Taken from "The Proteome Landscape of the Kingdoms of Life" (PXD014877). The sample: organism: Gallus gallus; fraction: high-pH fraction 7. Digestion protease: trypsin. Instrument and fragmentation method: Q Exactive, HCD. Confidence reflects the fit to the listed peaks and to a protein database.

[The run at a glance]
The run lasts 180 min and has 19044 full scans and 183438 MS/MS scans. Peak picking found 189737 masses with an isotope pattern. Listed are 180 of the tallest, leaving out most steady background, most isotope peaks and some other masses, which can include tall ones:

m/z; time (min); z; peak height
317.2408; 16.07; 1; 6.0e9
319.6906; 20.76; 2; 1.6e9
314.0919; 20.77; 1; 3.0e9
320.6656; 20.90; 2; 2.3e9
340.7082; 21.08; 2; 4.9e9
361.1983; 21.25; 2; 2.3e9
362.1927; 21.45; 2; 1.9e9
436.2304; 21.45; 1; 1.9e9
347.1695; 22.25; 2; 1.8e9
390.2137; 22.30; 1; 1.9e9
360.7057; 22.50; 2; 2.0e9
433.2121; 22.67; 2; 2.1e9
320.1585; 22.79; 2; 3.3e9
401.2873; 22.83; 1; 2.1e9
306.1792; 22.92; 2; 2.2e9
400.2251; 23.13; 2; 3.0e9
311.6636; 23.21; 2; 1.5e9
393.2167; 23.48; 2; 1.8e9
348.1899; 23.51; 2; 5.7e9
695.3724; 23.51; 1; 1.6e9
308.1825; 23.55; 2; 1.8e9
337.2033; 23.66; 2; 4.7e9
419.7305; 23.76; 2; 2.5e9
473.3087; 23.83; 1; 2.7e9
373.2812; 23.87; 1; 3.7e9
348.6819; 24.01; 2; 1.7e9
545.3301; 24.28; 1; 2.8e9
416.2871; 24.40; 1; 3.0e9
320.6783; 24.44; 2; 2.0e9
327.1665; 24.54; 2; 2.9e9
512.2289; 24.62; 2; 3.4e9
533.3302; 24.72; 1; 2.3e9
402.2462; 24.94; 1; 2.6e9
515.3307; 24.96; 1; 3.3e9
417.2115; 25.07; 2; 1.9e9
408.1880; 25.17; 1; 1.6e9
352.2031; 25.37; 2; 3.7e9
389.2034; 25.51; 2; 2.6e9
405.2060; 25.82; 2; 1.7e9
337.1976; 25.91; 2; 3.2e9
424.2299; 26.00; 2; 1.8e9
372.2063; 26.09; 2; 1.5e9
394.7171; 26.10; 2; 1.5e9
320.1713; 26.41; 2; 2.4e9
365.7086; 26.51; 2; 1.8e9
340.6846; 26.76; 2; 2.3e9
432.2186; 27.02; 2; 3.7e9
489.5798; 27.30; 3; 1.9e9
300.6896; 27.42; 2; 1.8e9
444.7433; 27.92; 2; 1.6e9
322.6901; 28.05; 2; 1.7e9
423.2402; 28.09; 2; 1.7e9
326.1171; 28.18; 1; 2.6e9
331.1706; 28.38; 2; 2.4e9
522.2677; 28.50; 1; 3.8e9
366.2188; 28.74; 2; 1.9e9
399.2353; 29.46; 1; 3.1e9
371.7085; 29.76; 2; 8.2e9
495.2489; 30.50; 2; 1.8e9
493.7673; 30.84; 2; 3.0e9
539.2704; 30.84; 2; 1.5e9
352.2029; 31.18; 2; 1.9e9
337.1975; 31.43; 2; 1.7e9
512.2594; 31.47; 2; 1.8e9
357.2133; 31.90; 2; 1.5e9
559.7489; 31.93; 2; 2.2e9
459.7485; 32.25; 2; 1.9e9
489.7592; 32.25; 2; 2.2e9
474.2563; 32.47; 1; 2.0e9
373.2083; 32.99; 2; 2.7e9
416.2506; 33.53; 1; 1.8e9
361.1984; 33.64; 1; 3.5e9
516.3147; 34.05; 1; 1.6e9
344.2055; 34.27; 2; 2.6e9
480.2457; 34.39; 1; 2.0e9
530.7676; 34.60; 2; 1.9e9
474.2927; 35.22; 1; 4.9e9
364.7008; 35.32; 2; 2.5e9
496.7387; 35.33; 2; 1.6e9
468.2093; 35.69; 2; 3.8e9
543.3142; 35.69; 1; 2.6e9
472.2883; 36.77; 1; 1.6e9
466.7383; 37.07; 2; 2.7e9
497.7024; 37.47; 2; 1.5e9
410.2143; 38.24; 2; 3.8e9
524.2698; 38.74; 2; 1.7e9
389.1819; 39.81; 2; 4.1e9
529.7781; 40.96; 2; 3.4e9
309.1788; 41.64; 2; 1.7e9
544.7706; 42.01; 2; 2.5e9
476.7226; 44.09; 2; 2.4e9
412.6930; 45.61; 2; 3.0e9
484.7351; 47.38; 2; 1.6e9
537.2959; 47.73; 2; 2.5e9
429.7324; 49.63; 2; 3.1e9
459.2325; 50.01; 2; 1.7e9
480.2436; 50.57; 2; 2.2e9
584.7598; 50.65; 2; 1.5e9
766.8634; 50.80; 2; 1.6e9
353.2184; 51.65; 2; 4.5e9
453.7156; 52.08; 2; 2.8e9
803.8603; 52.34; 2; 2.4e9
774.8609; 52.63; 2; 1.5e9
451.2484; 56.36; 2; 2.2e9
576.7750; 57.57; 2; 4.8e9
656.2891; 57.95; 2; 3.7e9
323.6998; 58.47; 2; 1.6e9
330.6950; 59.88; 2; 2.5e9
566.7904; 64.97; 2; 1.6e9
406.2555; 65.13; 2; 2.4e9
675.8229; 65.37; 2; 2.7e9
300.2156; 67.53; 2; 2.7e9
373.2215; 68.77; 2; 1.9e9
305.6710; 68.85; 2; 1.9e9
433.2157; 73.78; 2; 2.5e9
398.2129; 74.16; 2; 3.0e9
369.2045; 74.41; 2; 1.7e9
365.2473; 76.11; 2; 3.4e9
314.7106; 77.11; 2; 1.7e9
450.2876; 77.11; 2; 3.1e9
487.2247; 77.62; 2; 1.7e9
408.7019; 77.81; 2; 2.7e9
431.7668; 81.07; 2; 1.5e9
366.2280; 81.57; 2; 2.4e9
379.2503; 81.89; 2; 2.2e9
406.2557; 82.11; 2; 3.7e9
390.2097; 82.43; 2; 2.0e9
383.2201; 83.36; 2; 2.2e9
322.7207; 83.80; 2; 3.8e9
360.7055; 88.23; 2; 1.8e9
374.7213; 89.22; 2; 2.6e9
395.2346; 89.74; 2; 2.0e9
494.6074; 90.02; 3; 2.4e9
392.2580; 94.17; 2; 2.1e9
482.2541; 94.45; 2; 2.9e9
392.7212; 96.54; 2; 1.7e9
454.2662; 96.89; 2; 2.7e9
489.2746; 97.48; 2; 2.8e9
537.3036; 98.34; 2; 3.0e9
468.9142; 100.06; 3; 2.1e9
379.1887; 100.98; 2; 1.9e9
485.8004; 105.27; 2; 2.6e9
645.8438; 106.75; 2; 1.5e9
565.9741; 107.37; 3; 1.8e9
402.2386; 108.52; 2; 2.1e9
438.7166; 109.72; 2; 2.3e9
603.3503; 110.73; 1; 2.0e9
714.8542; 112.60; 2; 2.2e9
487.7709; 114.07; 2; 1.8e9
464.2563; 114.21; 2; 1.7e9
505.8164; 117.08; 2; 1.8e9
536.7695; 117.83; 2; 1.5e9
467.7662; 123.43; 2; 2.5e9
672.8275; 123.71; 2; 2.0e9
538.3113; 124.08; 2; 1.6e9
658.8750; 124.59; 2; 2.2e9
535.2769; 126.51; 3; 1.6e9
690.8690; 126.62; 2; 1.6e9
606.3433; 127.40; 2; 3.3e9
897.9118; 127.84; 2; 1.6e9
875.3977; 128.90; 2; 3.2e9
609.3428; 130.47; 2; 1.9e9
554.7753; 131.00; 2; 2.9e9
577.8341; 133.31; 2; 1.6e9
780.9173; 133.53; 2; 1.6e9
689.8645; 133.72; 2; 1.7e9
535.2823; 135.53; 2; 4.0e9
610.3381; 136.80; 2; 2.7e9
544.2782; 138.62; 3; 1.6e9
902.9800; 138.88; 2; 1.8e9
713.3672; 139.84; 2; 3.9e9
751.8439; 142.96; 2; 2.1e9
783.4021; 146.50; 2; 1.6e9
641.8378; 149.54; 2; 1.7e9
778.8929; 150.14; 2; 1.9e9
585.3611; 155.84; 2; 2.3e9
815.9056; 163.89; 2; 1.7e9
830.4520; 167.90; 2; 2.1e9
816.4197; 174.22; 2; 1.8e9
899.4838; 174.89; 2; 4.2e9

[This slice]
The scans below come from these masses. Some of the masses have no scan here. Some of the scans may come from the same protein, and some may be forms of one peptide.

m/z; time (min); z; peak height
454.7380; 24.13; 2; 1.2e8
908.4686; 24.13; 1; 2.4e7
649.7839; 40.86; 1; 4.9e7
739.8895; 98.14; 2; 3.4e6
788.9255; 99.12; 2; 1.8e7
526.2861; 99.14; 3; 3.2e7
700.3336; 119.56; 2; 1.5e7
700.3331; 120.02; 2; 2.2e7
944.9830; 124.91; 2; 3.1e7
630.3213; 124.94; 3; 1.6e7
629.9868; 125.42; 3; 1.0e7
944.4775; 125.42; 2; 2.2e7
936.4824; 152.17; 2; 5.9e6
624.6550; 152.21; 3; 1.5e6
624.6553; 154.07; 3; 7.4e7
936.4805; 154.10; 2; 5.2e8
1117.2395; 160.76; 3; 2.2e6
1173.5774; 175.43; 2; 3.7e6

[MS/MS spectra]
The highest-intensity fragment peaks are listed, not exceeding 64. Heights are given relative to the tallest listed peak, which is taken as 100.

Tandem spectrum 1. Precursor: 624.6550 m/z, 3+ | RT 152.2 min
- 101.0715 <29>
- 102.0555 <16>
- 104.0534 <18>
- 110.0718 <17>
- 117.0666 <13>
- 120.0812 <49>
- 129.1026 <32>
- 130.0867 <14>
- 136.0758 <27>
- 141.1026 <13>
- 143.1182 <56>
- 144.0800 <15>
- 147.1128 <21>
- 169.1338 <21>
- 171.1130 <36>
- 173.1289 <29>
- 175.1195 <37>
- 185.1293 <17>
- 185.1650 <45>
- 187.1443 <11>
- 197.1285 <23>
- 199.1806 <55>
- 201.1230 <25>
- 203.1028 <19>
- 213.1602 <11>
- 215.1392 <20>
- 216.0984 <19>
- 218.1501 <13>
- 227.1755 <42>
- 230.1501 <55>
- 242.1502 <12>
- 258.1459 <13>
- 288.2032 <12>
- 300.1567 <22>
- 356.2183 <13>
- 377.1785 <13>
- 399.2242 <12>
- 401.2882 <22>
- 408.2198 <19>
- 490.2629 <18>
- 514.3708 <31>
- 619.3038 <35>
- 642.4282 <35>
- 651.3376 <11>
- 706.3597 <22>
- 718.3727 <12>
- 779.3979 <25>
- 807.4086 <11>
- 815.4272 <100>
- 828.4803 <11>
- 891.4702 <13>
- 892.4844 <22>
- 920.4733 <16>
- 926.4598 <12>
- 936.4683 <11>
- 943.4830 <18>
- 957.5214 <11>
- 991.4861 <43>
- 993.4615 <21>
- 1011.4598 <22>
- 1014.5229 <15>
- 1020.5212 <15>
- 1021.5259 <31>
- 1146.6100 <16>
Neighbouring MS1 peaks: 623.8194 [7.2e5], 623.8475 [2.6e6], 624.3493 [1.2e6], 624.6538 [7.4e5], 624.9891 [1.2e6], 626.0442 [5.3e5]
Likeliest peptide: GIEVLTNMAQPVELSDR - 99%
Peaks accounted for: 175.1195 y1, 377.1785 y3, 490.2629 y4, 619.3038 y5, 718.3727 y6, 815.4272 y7, 408.2198 y7++, 943.4830 y8, 1014.5229 y9, 171.1130 b2, 300.1567 b3, 399.2242 b4, 926.4598 y8-NH3, 143.1182 a2, 101.0715 immonium Q, 102.0555 immonium E, 104.0534 immonium M

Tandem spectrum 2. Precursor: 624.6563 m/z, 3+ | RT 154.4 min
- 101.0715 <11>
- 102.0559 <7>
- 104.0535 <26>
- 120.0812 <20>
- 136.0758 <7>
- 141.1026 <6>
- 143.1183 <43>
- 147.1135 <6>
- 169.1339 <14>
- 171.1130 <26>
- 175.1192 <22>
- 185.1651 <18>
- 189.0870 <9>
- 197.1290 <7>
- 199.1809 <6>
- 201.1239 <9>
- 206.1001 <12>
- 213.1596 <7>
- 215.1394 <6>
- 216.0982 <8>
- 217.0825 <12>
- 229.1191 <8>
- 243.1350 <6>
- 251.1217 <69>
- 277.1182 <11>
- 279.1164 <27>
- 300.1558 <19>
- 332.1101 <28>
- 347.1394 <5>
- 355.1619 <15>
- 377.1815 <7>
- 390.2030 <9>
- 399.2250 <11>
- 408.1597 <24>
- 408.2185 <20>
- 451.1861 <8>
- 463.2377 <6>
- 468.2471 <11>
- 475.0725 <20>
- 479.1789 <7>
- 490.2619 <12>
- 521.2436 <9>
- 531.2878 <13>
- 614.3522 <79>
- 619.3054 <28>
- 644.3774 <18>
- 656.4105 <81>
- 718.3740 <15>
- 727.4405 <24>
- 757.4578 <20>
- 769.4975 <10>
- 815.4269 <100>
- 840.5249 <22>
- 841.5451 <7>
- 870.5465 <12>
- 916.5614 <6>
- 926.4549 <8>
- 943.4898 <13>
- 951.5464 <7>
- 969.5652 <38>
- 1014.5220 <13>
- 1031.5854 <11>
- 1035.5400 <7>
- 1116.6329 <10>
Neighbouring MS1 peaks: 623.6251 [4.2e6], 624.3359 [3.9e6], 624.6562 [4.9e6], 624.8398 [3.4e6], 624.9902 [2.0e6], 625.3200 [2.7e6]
Same precursor as scan 1, but 2 min later. Recurring here: scan 1's y3, y4, y5, y6, y7, y7++, y8 and y9.
Likeliest peptide: GIEVLTNMAQPVELSDR - 99%
Peaks accounted for: 175.1192 y1, 377.1815 y3, 490.2619 y4, 619.3054 y5, 718.3740 y6, 815.4269 y7, 408.2185 y7++, 943.4898 y8, 1014.5220 y9, 171.1130 b2, 300.1558 b3, 399.2250 b4, 926.4549 y8-NH3, 463.2377 y8-H2O++, 143.1183 a2, 347.1394 int(TNM), 101.0715 immonium Q, 102.0559 immonium E, 104.0535 immonium M

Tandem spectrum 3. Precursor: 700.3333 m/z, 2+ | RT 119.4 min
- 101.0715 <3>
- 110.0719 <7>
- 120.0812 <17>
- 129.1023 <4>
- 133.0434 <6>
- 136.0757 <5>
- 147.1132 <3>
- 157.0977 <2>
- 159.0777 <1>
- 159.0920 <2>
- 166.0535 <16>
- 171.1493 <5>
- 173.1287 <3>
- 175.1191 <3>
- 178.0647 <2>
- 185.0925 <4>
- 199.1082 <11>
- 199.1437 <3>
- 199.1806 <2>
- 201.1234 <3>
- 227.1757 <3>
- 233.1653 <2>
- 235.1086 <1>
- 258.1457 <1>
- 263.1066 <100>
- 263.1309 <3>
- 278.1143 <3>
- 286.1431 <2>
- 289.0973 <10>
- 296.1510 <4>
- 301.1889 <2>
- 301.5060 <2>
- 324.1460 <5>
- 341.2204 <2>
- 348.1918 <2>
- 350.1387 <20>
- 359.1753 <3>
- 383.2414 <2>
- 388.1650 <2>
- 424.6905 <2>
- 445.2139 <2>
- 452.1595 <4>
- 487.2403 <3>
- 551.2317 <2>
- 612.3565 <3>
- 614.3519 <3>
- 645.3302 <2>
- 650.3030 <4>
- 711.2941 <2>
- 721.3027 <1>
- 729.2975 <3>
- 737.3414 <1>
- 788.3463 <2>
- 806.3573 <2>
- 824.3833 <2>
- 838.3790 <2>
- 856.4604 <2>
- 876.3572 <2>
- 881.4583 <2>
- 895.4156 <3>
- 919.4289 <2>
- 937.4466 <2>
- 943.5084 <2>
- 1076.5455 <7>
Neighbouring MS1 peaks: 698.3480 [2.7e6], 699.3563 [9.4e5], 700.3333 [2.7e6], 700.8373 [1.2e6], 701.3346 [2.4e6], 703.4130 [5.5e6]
Likeliest peptide: VVC[+57.0215]QYSSLLSPM[+15.9949] - 99%
Peaks accounted for: 166.0535 y1, 263.1066 y2, 350.1387 y3, 199.1437 b2, 359.1753 b3, 650.3030 b5, 937.4466 b8, 199.1082 y2-CH4SO, 445.2139 y4-H2O, 645.3302 y6-H2O, 806.3573 b7-H2O, 919.4289 b8-H2O, 171.1493 a2, 157.0977 int(SP-CO), 173.1287 int(SL-CO), 185.0925 int(SP), 199.1806 int(LL-CO), 201.1234 int(SL), 227.1757 int(LL), 289.0973 int(C[+57.0215]Q), 388.1650 int(VC[+57.0215]Q), 452.1595 int(C[+57.0215]QY), 551.2317 int(VC[+57.0215]QY), 101.0715 immonium Q, 133.0434 immonium C(cam), 136.0757 immonium Y

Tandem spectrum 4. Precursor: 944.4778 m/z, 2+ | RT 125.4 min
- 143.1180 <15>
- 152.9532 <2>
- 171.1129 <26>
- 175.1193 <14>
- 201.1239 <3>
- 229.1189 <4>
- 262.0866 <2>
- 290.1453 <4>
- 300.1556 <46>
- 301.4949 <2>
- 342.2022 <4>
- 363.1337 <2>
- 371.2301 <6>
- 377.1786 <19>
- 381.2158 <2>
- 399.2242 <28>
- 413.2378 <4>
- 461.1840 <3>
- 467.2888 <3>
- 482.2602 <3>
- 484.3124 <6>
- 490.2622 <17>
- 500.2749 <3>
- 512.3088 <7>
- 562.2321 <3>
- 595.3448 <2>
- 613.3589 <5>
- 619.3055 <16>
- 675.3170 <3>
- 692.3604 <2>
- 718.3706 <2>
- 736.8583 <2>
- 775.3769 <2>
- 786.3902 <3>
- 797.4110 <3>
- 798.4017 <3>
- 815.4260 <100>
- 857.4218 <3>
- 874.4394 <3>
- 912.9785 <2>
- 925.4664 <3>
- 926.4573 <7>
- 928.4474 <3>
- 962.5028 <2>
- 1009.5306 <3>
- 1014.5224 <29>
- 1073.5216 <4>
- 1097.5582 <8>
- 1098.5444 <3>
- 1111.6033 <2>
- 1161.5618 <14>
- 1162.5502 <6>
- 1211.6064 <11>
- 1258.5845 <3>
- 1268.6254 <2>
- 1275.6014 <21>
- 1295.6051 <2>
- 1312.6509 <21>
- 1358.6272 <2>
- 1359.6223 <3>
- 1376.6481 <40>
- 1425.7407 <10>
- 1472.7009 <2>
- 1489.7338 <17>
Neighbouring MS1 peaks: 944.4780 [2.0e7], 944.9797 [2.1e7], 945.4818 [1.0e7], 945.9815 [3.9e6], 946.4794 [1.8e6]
Relative to scan 2, the neutral mass is about 15.99 Da heavier. Shared peaks include scan 2's b4, y1, y3, y4, y5, y6, y7 and y9.
Likeliest peptide: GIEVLTNM[+15.9949]AQPVELSDR - 99%
Peaks accounted for: 175.1193 y1, 290.1453 y2, 377.1786 y3, 490.2622 y4, 619.3055 y5, 718.3706 y6, 815.4260 y7, 1014.5224 y9, 1161.5618 y10, 1275.6014 y11, 1376.6481 y12, 1489.7338 y13, 171.1129 b2, 300.1556 b3, 399.2242 b4, 512.3088 b5, 613.3589 b6, 874.4394 b8, 1073.5216 b10, 797.4110 y7-H2O, 798.4017 y7-NH3, 925.4664 y8-H2O, 926.4573 y8-NH3, 1097.5582 y10-CH4SO, 1211.6064 y11-CH4SO, 1258.5845 y11-NH3, 1312.6509 y12-CH4SO, 1358.6272 y12-H2O, 1359.6223 y12-NH3, 1425.7407 y13-CH4SO, 1472.7009 y13-NH3, 736.8583 y13-NH3++, 786.3902 y14-NH3++, 381.2158 b4-H2O, 595.3448 b6-H2O, 928.4474 b9-NH3, 1009.5306 b10-CH4SO, 143.1180 a2, 371.2301 a4, 484.3124 a5, 201.1239 int(LS), 229.1189 int(EV), 262.0866 int(NM[+15.9949]), 342.2022 int(IEV), 363.1337 int(TNM[+15.9949]), 461.1840 int(NM[+15.9949]AQ)

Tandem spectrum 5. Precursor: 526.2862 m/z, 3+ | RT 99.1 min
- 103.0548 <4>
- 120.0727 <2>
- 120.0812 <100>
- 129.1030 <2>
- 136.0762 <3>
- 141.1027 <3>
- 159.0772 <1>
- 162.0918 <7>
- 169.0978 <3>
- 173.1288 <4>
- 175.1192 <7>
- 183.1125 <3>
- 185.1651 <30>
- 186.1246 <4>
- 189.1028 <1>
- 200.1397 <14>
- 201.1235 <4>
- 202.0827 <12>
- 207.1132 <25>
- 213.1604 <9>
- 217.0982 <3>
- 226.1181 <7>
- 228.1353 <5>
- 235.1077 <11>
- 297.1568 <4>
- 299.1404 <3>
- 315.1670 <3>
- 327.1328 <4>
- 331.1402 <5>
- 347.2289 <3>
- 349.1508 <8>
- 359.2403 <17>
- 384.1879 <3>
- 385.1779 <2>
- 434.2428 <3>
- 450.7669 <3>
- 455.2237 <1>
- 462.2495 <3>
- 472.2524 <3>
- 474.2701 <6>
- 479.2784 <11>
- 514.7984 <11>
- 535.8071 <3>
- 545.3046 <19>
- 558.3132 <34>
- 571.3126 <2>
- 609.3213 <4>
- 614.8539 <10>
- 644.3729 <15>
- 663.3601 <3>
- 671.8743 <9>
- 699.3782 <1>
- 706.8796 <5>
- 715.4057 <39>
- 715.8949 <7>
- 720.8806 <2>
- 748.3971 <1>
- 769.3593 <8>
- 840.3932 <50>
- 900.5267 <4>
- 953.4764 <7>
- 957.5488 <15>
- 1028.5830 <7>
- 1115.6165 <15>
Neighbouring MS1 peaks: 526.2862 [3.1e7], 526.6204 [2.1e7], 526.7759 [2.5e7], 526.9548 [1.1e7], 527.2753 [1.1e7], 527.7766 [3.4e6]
Likeliest peptide: FSNISAGK[+57.0215]AVADAIR - 75%
Peaks accounted for: 175.1192 y1, 359.2403 y3, 474.2701 y4, 545.3046 y5, 644.3729 y6, 715.4057 y7, 900.5267 y8, 450.7669 y8++, 957.5488 y9, 479.2784 y9++, 1028.5830 y10, 514.7984 y10++, 1115.6165 y11, 558.3132 y11++, 614.8539 y12++, 671.8743 y13++, 235.1077 b2, 349.1508 b3, 663.3601 y13-NH3++, 706.8796 y14-NH3++, 217.0982 b2-H2O, 331.1402 b3-H2O, 207.1132 a2, 159.0772 int(SA), 173.1288 int(IS-CO), 183.1125 int(IS-H2O), 200.1397 int(NI-CO), 201.1235 int(IS), 202.0827 int(SN), 228.1353 int(NI), 297.1568 int(SNI-H2O), 315.1670 int(SNI), 120.0812 immonium F

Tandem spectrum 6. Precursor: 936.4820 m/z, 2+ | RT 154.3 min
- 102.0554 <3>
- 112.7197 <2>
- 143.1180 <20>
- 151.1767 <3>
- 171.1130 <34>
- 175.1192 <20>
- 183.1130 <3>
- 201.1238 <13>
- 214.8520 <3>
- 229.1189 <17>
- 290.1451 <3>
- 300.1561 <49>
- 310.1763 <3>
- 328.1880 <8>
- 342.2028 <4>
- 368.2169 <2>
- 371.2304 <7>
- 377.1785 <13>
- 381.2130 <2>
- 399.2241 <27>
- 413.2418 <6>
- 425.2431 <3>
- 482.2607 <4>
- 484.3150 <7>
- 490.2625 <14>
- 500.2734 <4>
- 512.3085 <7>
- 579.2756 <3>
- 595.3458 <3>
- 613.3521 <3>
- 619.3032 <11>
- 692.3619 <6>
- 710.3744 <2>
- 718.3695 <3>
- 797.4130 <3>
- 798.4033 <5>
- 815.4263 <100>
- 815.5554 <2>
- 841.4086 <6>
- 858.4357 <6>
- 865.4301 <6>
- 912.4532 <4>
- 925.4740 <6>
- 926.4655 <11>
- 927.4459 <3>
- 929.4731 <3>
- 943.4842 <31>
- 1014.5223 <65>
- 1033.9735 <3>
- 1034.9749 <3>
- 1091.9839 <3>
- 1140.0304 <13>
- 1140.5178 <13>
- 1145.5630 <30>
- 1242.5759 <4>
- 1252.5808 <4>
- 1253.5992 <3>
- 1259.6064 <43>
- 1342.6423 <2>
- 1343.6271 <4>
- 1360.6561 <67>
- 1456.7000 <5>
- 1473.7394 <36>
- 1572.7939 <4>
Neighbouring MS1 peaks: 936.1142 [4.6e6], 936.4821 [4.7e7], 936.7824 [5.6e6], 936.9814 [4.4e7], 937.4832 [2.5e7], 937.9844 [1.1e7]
The same neutral mass as scan 2, in a different charge state and at about the same time. Shared peaks include scan 2's y1, y3, y4, y5, y6, y7, y8 and y9.
Likeliest peptide: GIEVLTNMAQPVELSDR - 99%
Peaks accounted for: 175.1192 y1, 290.1451 y2, 377.1785 y3, 490.2625 y4, 619.3032 y5, 718.3695 y6, 815.4263 y7, 943.4842 y8, 1014.5223 y9, 1145.5630 y10, 1259.6064 y11, 1360.6561 y12, 1473.7394 y13, 1572.7939 y14, 171.1130 b2, 300.1561 b3, 399.2241 b4, 512.3085 b5, 613.3521 b6, 858.4357 b8, 929.4731 b9, 797.4130 y7-H2O, 798.4033 y7-NH3, 925.4740 y8-H2O, 926.4655 y8-NH3, 1242.5759 y11-NH3, 1342.6423 y12-H2O, 1343.6271 y12-NH3, 1456.7000 y13-NH3, 381.2130 b4-H2O, 595.3458 b6-H2O, 710.3744 b7-NH3, 841.4086 b8-NH3, 912.4532 b9-NH3, 143.1180 a2, 371.2304 a4, 484.3150 a5, 183.1130 int(LS-H2O), 201.1238 int(LS), 229.1189 int(EV), 342.2028 int(IEV), 102.0554 immonium E

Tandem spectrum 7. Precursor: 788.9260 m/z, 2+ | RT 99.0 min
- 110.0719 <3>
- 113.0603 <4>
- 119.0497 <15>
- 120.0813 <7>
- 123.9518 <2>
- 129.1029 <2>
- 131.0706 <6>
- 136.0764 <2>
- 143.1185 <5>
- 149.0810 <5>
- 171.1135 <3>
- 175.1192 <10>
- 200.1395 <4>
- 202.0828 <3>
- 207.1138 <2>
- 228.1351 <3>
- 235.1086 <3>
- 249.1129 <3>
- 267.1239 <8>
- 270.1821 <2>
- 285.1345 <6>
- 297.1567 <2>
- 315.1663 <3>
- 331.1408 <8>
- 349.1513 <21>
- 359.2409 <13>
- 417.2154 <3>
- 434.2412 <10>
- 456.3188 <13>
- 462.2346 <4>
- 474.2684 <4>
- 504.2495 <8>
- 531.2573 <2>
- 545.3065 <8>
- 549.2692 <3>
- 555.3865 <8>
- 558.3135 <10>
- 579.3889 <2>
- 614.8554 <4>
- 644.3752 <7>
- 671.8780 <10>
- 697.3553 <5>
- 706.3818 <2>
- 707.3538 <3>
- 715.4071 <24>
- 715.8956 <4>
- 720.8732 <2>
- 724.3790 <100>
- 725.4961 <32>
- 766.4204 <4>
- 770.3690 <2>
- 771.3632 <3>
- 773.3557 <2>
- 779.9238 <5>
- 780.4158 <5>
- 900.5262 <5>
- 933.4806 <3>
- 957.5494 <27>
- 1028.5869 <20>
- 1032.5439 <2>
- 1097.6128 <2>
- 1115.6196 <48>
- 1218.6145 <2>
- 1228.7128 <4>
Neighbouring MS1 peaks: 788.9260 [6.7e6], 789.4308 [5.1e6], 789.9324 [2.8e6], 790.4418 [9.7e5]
Likeliest peptide: FSNISAGK[+57.0215]AVADAIR - 90%
Peaks accounted for: 175.1192 y1, 359.2409 y3, 474.2684 y4, 545.3065 y5, 644.3752 y6, 715.4071 y7, 900.5262 y8, 957.5494 y9, 1028.5869 y10, 1115.6196 y11, 558.3135 y11++, 1228.7128 y12, 614.8554 y12++, 671.8780 y13++, 235.1086 b2, 349.1513 b3, 462.2346 b4, 549.2692 b5, 933.4806 b9, 1032.5439 b10, 1218.6145 b12, 1097.6128 y11-H2O, 706.3818 y14-H2O++, 331.1408 b3-H2O, 531.2573 b5-H2O, 207.1138 a2, 434.2412 a4, 779.9238 precursor-H2O++, 780.4158 precursor-NH3++, 143.1185 int(AV-CO), 171.1135 int(AV), 200.1395 int(NI-CO), 202.0828 int(SN), 228.1351 int(NI), 297.1567 int(SNI-H2O), 315.1663 int(SNI), 120.0813 immonium F

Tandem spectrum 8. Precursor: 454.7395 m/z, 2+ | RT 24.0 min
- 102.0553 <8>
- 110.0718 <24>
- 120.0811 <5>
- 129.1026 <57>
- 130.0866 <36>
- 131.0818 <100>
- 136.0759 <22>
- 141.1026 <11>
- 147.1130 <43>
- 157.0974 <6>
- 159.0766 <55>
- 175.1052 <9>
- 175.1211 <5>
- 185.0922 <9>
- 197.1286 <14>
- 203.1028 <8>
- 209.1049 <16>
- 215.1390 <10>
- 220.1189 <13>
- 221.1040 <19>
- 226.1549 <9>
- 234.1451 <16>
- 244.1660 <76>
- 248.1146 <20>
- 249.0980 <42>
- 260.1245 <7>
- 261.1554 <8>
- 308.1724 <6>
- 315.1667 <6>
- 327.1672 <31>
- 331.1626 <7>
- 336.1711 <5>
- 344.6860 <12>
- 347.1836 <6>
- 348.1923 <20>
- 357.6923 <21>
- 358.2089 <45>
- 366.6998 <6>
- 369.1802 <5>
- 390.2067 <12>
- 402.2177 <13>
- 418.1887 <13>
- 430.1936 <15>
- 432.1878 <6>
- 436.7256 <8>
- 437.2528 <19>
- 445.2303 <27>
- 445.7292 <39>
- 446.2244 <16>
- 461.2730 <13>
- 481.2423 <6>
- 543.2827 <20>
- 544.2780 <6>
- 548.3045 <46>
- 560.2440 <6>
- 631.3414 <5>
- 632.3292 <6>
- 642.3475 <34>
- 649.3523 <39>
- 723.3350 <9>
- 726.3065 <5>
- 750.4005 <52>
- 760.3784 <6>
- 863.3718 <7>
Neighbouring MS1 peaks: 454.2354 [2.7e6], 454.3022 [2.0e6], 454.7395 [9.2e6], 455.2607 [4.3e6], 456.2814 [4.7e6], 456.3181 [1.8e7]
Likeliest peptide: SATTSLNSK - 99%
Peaks accounted for: 147.1130 y1, 234.1451 y2, 348.1923 y3, 461.2730 y4, 548.3045 y5, 649.3523 y6, 750.4005 y7, 159.0766 b2, 260.1245 b3, 129.1026 y1-H2O, 130.0866 y1-NH3, 331.1626 y3-NH3, 631.3414 y6-H2O, 632.3292 y6-NH3, 366.6998 y7-H2O++, 402.2177 y8-H2O++, 430.1936 b5-H2O, 543.2827 b6-H2O, 131.0818 a2, 445.7292 precursor-H2O++, 446.2244 precursor-NH3++, 185.0922 int(TT-H2O), 203.1028 int(TT), 315.1667 int(SLN)

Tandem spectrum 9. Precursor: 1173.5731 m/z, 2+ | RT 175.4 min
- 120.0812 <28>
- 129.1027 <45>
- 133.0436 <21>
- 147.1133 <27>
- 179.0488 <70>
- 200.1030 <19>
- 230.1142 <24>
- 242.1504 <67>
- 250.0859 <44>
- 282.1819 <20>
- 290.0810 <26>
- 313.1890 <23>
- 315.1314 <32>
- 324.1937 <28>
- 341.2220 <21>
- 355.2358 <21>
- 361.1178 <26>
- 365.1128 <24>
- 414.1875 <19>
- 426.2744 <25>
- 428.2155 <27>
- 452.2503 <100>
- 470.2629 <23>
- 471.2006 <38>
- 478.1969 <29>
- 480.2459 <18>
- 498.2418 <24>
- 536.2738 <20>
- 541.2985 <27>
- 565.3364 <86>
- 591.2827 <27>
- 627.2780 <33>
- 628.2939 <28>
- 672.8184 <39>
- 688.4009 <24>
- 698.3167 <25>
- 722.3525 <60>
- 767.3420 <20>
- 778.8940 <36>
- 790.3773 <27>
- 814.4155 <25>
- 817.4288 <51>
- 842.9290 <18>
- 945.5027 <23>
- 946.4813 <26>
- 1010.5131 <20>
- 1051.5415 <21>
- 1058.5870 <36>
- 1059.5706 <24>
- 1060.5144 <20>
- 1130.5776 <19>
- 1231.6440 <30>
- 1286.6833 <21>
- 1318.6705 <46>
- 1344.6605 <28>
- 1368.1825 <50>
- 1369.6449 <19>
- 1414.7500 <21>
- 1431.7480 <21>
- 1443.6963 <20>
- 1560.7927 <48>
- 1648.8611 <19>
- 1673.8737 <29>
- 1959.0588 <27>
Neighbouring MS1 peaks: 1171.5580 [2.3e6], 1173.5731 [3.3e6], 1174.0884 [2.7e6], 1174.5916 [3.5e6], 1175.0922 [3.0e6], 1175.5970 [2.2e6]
Likeliest peptide: AQDIEAGDGTTSVVVIAGALLDAC[+57.0215] - 90%
Peaks accounted for: 179.0488 y1, 250.0859 y2, 365.1128 y3, 478.1969 y4, 591.2827 y5, 790.3773 y8, 200.1030 b2, 315.1314 b3, 428.2155 b4, 628.2939 b6, 1443.6963 b15, 133.0436 immonium C(cam)

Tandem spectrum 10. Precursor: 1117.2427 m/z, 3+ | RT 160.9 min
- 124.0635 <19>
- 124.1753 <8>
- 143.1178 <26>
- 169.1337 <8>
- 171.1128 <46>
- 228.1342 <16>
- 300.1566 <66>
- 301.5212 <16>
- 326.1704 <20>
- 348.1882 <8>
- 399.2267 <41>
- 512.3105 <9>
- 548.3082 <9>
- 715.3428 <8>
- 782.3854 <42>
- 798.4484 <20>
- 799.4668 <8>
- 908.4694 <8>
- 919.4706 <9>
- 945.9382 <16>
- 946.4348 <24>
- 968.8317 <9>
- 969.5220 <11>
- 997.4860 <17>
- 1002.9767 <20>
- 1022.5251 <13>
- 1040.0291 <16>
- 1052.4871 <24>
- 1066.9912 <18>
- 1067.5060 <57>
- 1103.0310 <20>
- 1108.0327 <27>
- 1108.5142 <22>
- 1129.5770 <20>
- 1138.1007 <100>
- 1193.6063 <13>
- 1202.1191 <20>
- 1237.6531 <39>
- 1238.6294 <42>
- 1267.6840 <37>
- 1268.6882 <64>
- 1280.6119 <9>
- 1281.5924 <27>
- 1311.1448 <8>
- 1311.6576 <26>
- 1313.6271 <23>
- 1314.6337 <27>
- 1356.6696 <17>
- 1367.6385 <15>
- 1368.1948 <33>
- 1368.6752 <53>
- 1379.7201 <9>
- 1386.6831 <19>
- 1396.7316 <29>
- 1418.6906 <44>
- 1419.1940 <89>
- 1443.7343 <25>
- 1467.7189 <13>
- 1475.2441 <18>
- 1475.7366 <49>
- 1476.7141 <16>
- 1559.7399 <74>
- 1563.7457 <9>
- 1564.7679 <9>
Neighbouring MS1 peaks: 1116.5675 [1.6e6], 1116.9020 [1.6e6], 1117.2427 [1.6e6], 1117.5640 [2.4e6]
Likeliest peptide: GIEVLTNM[+15.9949]AQPVELSDRETLLNSATTSLNSK via the M+2 peak - 65%; alternatively GIEVLTN[+0.9840]M[+15.9949]AQPVELSDRETLLNSATTSLNSK via the M+1 peak - 25%
Deamidation and a 13C precursor both add about 1 Da.
Peaks accounted for, assuming the first: 348.1882 y3, 548.3082 y5, 908.4694 y9, 1022.5251 y10, 1040.0291 y19++, 1138.1007 y21++, 1202.1191 y22++, 1237.6531 y23++, 1311.1448 y24++, 1368.1948 y25++, 1418.6906 y26++, 1475.2441 y27++, 171.1128 b2, 300.1566 b3, 399.2267 b4, 512.3105 b5, 1129.5770 y21-NH3++, 1193.6063 y22-NH3++, 143.1178 a2, 326.1704 int(PVE), 1311.6576 y24++ iso1, 1419.1940 y26++ iso1, 1475.7366 y27++ iso1

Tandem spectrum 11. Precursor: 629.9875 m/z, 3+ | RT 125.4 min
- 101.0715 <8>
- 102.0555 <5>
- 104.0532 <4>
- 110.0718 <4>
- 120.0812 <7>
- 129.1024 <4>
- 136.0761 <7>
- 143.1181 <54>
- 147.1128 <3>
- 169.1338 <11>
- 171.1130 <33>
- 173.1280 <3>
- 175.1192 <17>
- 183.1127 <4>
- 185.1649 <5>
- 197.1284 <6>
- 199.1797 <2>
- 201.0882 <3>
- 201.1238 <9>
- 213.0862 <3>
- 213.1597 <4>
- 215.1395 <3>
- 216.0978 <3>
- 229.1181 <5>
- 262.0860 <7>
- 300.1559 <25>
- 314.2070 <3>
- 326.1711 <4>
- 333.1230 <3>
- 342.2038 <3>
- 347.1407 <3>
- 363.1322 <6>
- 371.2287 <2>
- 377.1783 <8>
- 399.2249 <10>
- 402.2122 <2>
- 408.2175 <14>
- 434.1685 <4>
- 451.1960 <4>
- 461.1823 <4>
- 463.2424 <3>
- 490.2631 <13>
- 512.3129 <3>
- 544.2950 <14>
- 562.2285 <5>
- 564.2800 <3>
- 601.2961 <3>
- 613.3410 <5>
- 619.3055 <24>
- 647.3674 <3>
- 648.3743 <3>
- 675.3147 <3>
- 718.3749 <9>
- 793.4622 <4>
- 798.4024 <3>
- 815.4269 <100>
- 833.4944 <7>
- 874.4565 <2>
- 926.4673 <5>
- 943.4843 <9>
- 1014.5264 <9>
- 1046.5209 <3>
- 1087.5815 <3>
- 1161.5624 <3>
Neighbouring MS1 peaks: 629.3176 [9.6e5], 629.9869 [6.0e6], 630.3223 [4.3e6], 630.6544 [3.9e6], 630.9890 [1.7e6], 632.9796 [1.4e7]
Same neutral mass as scan 4, in a different charge state and at about the same time. The peaks in common include scan 4's y1, y3, y4, y5, y6, y7, y9 and y10.
Likeliest peptide: GIEVLTNM[+15.9949]AQPVELSDR - 99%
Peaks accounted for: 175.1192 y1, 377.1783 y3, 490.2631 y4, 619.3055 y5, 718.3749 y6, 815.4269 y7, 408.2175 y7++, 943.4843 y8, 1014.5264 y9, 1161.5624 y10, 171.1130 b2, 300.1559 b3, 399.2249 b4, 512.3129 b5, 601.2961 y5-H2O, 798.4024 y7-NH3, 926.4673 y8-NH3, 463.2424 y8-H2O++, 143.1181 a2, 371.2287 a4, 169.1338 int(PV-CO), 173.1280 int(LS-CO), 183.1127 int(LS-H2O), 185.1649 int(VL-CO), 197.1284 int(PV), 201.1238 int(LS), 213.1597 int(VL), 215.1395 int(LT), 216.0978 int(TN), 229.1181 int(EV), 262.0860 int(NM[+15.9949]), 314.2070 int(VLT), 326.1711 int(PVE), 333.1230 int(NM[+15.9949]A), 342.2038 int(IEV), 347.1407 int(M[+15.9949]AQ), 363.1322 int(TNM[+15.9949]), 434.1685 int(TNM[+15.9949]A), 461.1823 int(NM[+15.9949]AQ), 101.0715 immonium Q, 102.0555 immonium E, 104.0532 immonium M

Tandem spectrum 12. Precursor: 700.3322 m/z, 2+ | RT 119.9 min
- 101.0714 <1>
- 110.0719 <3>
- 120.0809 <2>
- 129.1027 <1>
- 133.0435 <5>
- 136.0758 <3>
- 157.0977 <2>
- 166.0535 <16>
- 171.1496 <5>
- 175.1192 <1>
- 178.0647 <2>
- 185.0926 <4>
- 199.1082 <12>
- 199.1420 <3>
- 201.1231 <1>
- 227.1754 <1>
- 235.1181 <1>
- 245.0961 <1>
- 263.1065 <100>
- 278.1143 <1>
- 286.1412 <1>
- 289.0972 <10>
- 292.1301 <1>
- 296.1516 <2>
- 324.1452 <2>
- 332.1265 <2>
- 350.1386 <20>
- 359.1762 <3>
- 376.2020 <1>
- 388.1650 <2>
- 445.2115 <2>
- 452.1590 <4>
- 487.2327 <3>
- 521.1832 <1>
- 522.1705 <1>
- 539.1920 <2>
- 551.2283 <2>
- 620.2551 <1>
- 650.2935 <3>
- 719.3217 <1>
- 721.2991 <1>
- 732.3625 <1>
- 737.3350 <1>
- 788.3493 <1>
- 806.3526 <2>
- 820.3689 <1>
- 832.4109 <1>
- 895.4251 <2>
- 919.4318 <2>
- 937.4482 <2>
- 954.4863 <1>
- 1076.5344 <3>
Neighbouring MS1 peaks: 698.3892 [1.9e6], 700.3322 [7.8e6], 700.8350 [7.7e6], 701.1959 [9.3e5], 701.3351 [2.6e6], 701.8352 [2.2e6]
Same precursor as scan 3. Shared peaks include scan 3's b2, b3, b5, b8, y1, y2 and y3.
Likeliest peptide: VVC[+57.0215]QYSSLLSPM[+15.9949] - 99%
Peaks accounted for: 166.0535 y1, 263.1065 y2, 350.1386 y3, 199.1420 b2, 359.1762 b3, 487.2327 b4, 650.2935 b5, 737.3350 b6, 937.4482 b8, 199.1082 y2-CH4SO, 245.0961 y2-H2O, 286.1412 y3-CH4SO, 332.1265 y3-H2O, 445.2115 y4-H2O, 732.3625 y7-H2O, 895.4251 y8-H2O, 719.3217 b6-H2O, 806.3526 b7-H2O, 919.4318 b8-H2O, 171.1496 a2, 157.0977 int(SP-CO), 185.0926 int(SP), 201.1231 int(SL), 227.1754 int(LL), 289.0972 int(C[+57.0215]Q), 292.1301 int(QY), 388.1650 int(VC[+57.0215]Q), 452.1590 int(C[+57.0215]QY), 539.1920 int(C[+57.0215]QYS), 551.2283 int(VC[+57.0215]QY), 101.0714 immonium Q, 133.0435 immonium C(cam), 136.0758 immonium Y

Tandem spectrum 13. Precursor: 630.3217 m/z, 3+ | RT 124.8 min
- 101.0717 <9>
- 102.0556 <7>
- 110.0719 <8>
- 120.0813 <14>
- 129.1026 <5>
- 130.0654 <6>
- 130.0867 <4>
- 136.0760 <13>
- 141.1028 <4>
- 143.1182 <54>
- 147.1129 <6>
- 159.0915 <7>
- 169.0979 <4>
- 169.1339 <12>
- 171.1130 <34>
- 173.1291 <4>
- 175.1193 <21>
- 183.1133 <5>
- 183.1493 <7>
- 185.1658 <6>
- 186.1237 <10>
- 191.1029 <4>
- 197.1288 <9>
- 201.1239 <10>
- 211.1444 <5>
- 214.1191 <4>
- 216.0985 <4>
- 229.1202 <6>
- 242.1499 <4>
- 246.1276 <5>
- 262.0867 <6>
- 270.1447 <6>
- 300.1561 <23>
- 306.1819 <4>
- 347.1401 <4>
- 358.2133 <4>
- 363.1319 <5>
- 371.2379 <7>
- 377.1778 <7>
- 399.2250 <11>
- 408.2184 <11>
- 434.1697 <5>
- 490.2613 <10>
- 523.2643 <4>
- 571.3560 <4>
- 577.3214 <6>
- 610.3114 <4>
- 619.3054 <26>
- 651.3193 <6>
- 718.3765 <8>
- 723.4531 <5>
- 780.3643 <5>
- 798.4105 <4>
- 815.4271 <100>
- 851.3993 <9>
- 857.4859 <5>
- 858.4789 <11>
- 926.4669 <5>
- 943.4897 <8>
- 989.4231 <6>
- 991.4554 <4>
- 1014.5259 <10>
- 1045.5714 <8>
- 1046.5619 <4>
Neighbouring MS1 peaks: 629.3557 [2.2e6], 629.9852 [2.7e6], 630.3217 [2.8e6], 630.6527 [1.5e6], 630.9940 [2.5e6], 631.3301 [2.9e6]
Likeliest peptide: GIEVLTNM[+15.9949]AQPVELSDR via the M+1 peak - 98%
Peaks accounted for: 175.1193 y1, 377.1778 y3, 490.2613 y4, 619.3054 y5, 718.3765 y6, 815.4271 y7, 408.2184 y7++, 943.4897 y8, 1014.5259 y9, 171.1130 b2, 300.1561 b3, 399.2250 b4, 798.4105 y7-NH3, 926.4669 y8-NH3, 143.1182 a2, 169.1339 int(PV-CO), 173.1291 int(LS-CO), 183.1133 int(LS-H2O), 197.1288 int(PV), 201.1239 int(LS), 216.0985 int(TN), 229.1202 int(EV), 262.0867 int(NM[+15.9949]), 347.1401 int(M[+15.9949]AQ), 363.1319 int(TNM[+15.9949]), 434.1697 int(TNM[+15.9949]A), 101.0717 immonium Q, 102.0556 immonium E

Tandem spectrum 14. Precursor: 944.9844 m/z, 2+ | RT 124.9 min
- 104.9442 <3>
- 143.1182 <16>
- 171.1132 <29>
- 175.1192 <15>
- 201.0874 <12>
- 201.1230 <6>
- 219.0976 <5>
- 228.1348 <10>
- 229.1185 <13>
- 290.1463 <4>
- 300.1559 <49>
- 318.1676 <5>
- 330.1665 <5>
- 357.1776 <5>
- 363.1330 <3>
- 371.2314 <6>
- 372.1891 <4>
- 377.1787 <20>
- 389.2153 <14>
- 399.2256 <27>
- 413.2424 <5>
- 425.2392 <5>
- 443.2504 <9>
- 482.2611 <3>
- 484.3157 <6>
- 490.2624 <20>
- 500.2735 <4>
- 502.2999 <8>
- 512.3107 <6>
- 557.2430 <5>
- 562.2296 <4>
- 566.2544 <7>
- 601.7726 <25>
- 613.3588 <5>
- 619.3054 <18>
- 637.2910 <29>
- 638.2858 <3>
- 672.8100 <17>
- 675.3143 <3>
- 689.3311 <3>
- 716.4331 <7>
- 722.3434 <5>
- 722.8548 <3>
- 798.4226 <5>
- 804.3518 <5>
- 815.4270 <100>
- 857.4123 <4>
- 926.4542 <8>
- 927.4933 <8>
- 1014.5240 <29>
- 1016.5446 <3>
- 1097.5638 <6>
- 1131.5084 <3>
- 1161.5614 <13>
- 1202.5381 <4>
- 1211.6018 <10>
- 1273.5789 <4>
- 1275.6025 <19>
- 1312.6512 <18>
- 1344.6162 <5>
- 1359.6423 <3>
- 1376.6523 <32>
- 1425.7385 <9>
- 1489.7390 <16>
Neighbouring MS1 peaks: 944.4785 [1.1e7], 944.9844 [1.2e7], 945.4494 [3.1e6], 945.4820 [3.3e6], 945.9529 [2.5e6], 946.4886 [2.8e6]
Likeliest peptide: GIEVLTNM[+15.9949]AQPVELSDR via the M+1 peak - 90%
Peaks accounted for: 175.1192 y1, 290.1463 y2, 377.1787 y3, 490.2624 y4, 619.3054 y5, 815.4270 y7, 1014.5240 y9, 1161.5614 y10, 1275.6025 y11, 1376.6523 y12, 1489.7390 y13, 171.1132 b2, 300.1559 b3, 399.2256 b4, 512.3107 b5, 613.3588 b6, 926.4542 y8-NH3, 1097.5638 y10-CH4SO, 1211.6018 y11-CH4SO, 1312.6512 y12-CH4SO, 1425.7385 y13-CH4SO, 857.4123 b8-NH3, 143.1182 a2, 371.2314 a4, 484.3157 a5, 201.1230 int(LS), 229.1185 int(EV), 330.1665 int(ELS), 363.1330 int(TNM[+15.9949]), 443.2504 int(EVLT)

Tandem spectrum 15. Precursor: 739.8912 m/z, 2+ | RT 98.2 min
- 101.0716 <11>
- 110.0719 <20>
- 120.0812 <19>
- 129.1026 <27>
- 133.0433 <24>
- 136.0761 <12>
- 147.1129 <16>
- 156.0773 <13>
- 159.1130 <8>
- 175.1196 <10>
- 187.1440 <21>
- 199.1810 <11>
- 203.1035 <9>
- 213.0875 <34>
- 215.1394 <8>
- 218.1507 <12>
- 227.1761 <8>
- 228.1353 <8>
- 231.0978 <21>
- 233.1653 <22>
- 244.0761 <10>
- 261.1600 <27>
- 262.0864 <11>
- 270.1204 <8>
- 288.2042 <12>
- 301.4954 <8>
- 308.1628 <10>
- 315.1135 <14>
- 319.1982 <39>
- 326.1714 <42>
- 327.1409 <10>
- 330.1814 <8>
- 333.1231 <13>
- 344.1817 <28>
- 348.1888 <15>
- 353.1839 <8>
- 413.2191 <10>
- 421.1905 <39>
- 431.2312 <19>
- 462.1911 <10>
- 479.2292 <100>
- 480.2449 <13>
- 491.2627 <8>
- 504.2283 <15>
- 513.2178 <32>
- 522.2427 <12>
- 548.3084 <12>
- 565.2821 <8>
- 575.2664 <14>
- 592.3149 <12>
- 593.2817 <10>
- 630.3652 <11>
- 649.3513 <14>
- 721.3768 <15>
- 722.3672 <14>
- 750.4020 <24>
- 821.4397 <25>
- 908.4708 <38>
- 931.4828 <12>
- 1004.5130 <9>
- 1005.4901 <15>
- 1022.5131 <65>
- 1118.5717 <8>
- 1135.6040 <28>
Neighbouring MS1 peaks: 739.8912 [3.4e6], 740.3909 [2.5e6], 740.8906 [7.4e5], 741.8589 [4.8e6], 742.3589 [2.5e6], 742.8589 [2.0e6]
Relative to scan 8, the neutral mass is about 570.30 Da heavier. Recurring here: scan 8's y1, y3, y5, y6 and y7.
Likeliest peptide: ETLLNSATTSLNSK - 99%
Peaks accounted for: 147.1129 y1, 348.1888 y3, 548.3084 y5, 649.3513 y6, 750.4020 y7, 821.4397 y8, 908.4708 y9, 1022.5131 y10, 1135.6040 y11, 231.0978 b2, 344.1817 b3, 931.4828 b9, 129.1026 y1-H2O, 330.1814 y3-H2O, 1004.5130 y10-H2O, 1005.4901 y10-NH3, 1118.5717 y11-NH3, 213.0875 b2-H2O, 326.1714 b3-H2O, 203.1035 a2

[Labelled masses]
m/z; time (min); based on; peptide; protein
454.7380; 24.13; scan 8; SATTSLNSK; tcp-1 delta
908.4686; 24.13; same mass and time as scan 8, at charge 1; SATTSLNSK; tcp-1 delta
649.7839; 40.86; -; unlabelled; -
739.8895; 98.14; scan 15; ETLLNSATTSLNSK; tcp-1 delta
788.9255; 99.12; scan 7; FSNISAGK[+57.0215]AVADAIR; tcp-1 delta
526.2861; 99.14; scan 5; FSNISAGK[+57.0215]AVADAIR (uncertain); tcp-1 delta, if the peptide is right
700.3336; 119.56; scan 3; VVC[+57.0215]QYSSLLSPM[+15.9949]; tcp-1 delta
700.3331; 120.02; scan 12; VVC[+57.0215]QYSSLLSPM[+15.9949]; tcp-1 delta
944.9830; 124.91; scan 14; GIEVLTNM[+15.9949]AQPVELSDR via the M+1 peak; tcp-1 delta
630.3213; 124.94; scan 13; GIEVLTNM[+15.9949]AQPVELSDR via the M+1 peak; tcp-1 delta
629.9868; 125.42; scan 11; GIEVLTNM[+15.9949]AQPVELSDR; tcp-1 delta
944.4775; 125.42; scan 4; GIEVLTNM[+15.9949]AQPVELSDR; tcp-1 delta
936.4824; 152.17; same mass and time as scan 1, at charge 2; GIEVLTNMAQPVELSDR; tcp-1 delta
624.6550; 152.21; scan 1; GIEVLTNMAQPVELSDR; tcp-1 delta
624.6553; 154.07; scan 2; GIEVLTNMAQPVELSDR; tcp-1 delta
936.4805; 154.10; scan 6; GIEVLTNMAQPVELSDR; tcp-1 delta
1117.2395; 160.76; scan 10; GIEVLTNM[+15.9949]AQPVELSDRETLLNSATTSLNSK via the M+2 peak (uncertain); tcp-1 delta
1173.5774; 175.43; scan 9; AQDIEAGDGTTSVVVIAGALLDAC[+57.0215]; tcp-1 delta

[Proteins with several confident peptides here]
- Scans 1, 2, 3, 4, 6, 7, 8, 9, 10, 11, 12, 13, 14 and 15: 7 peptides of T-complex protein 1 subunit delta (tcp-1 delta, Q9I8D6). These scans cover residues 32-46, 94-117 and 141-183 of its 536 residues. Scan 5 may belong here too.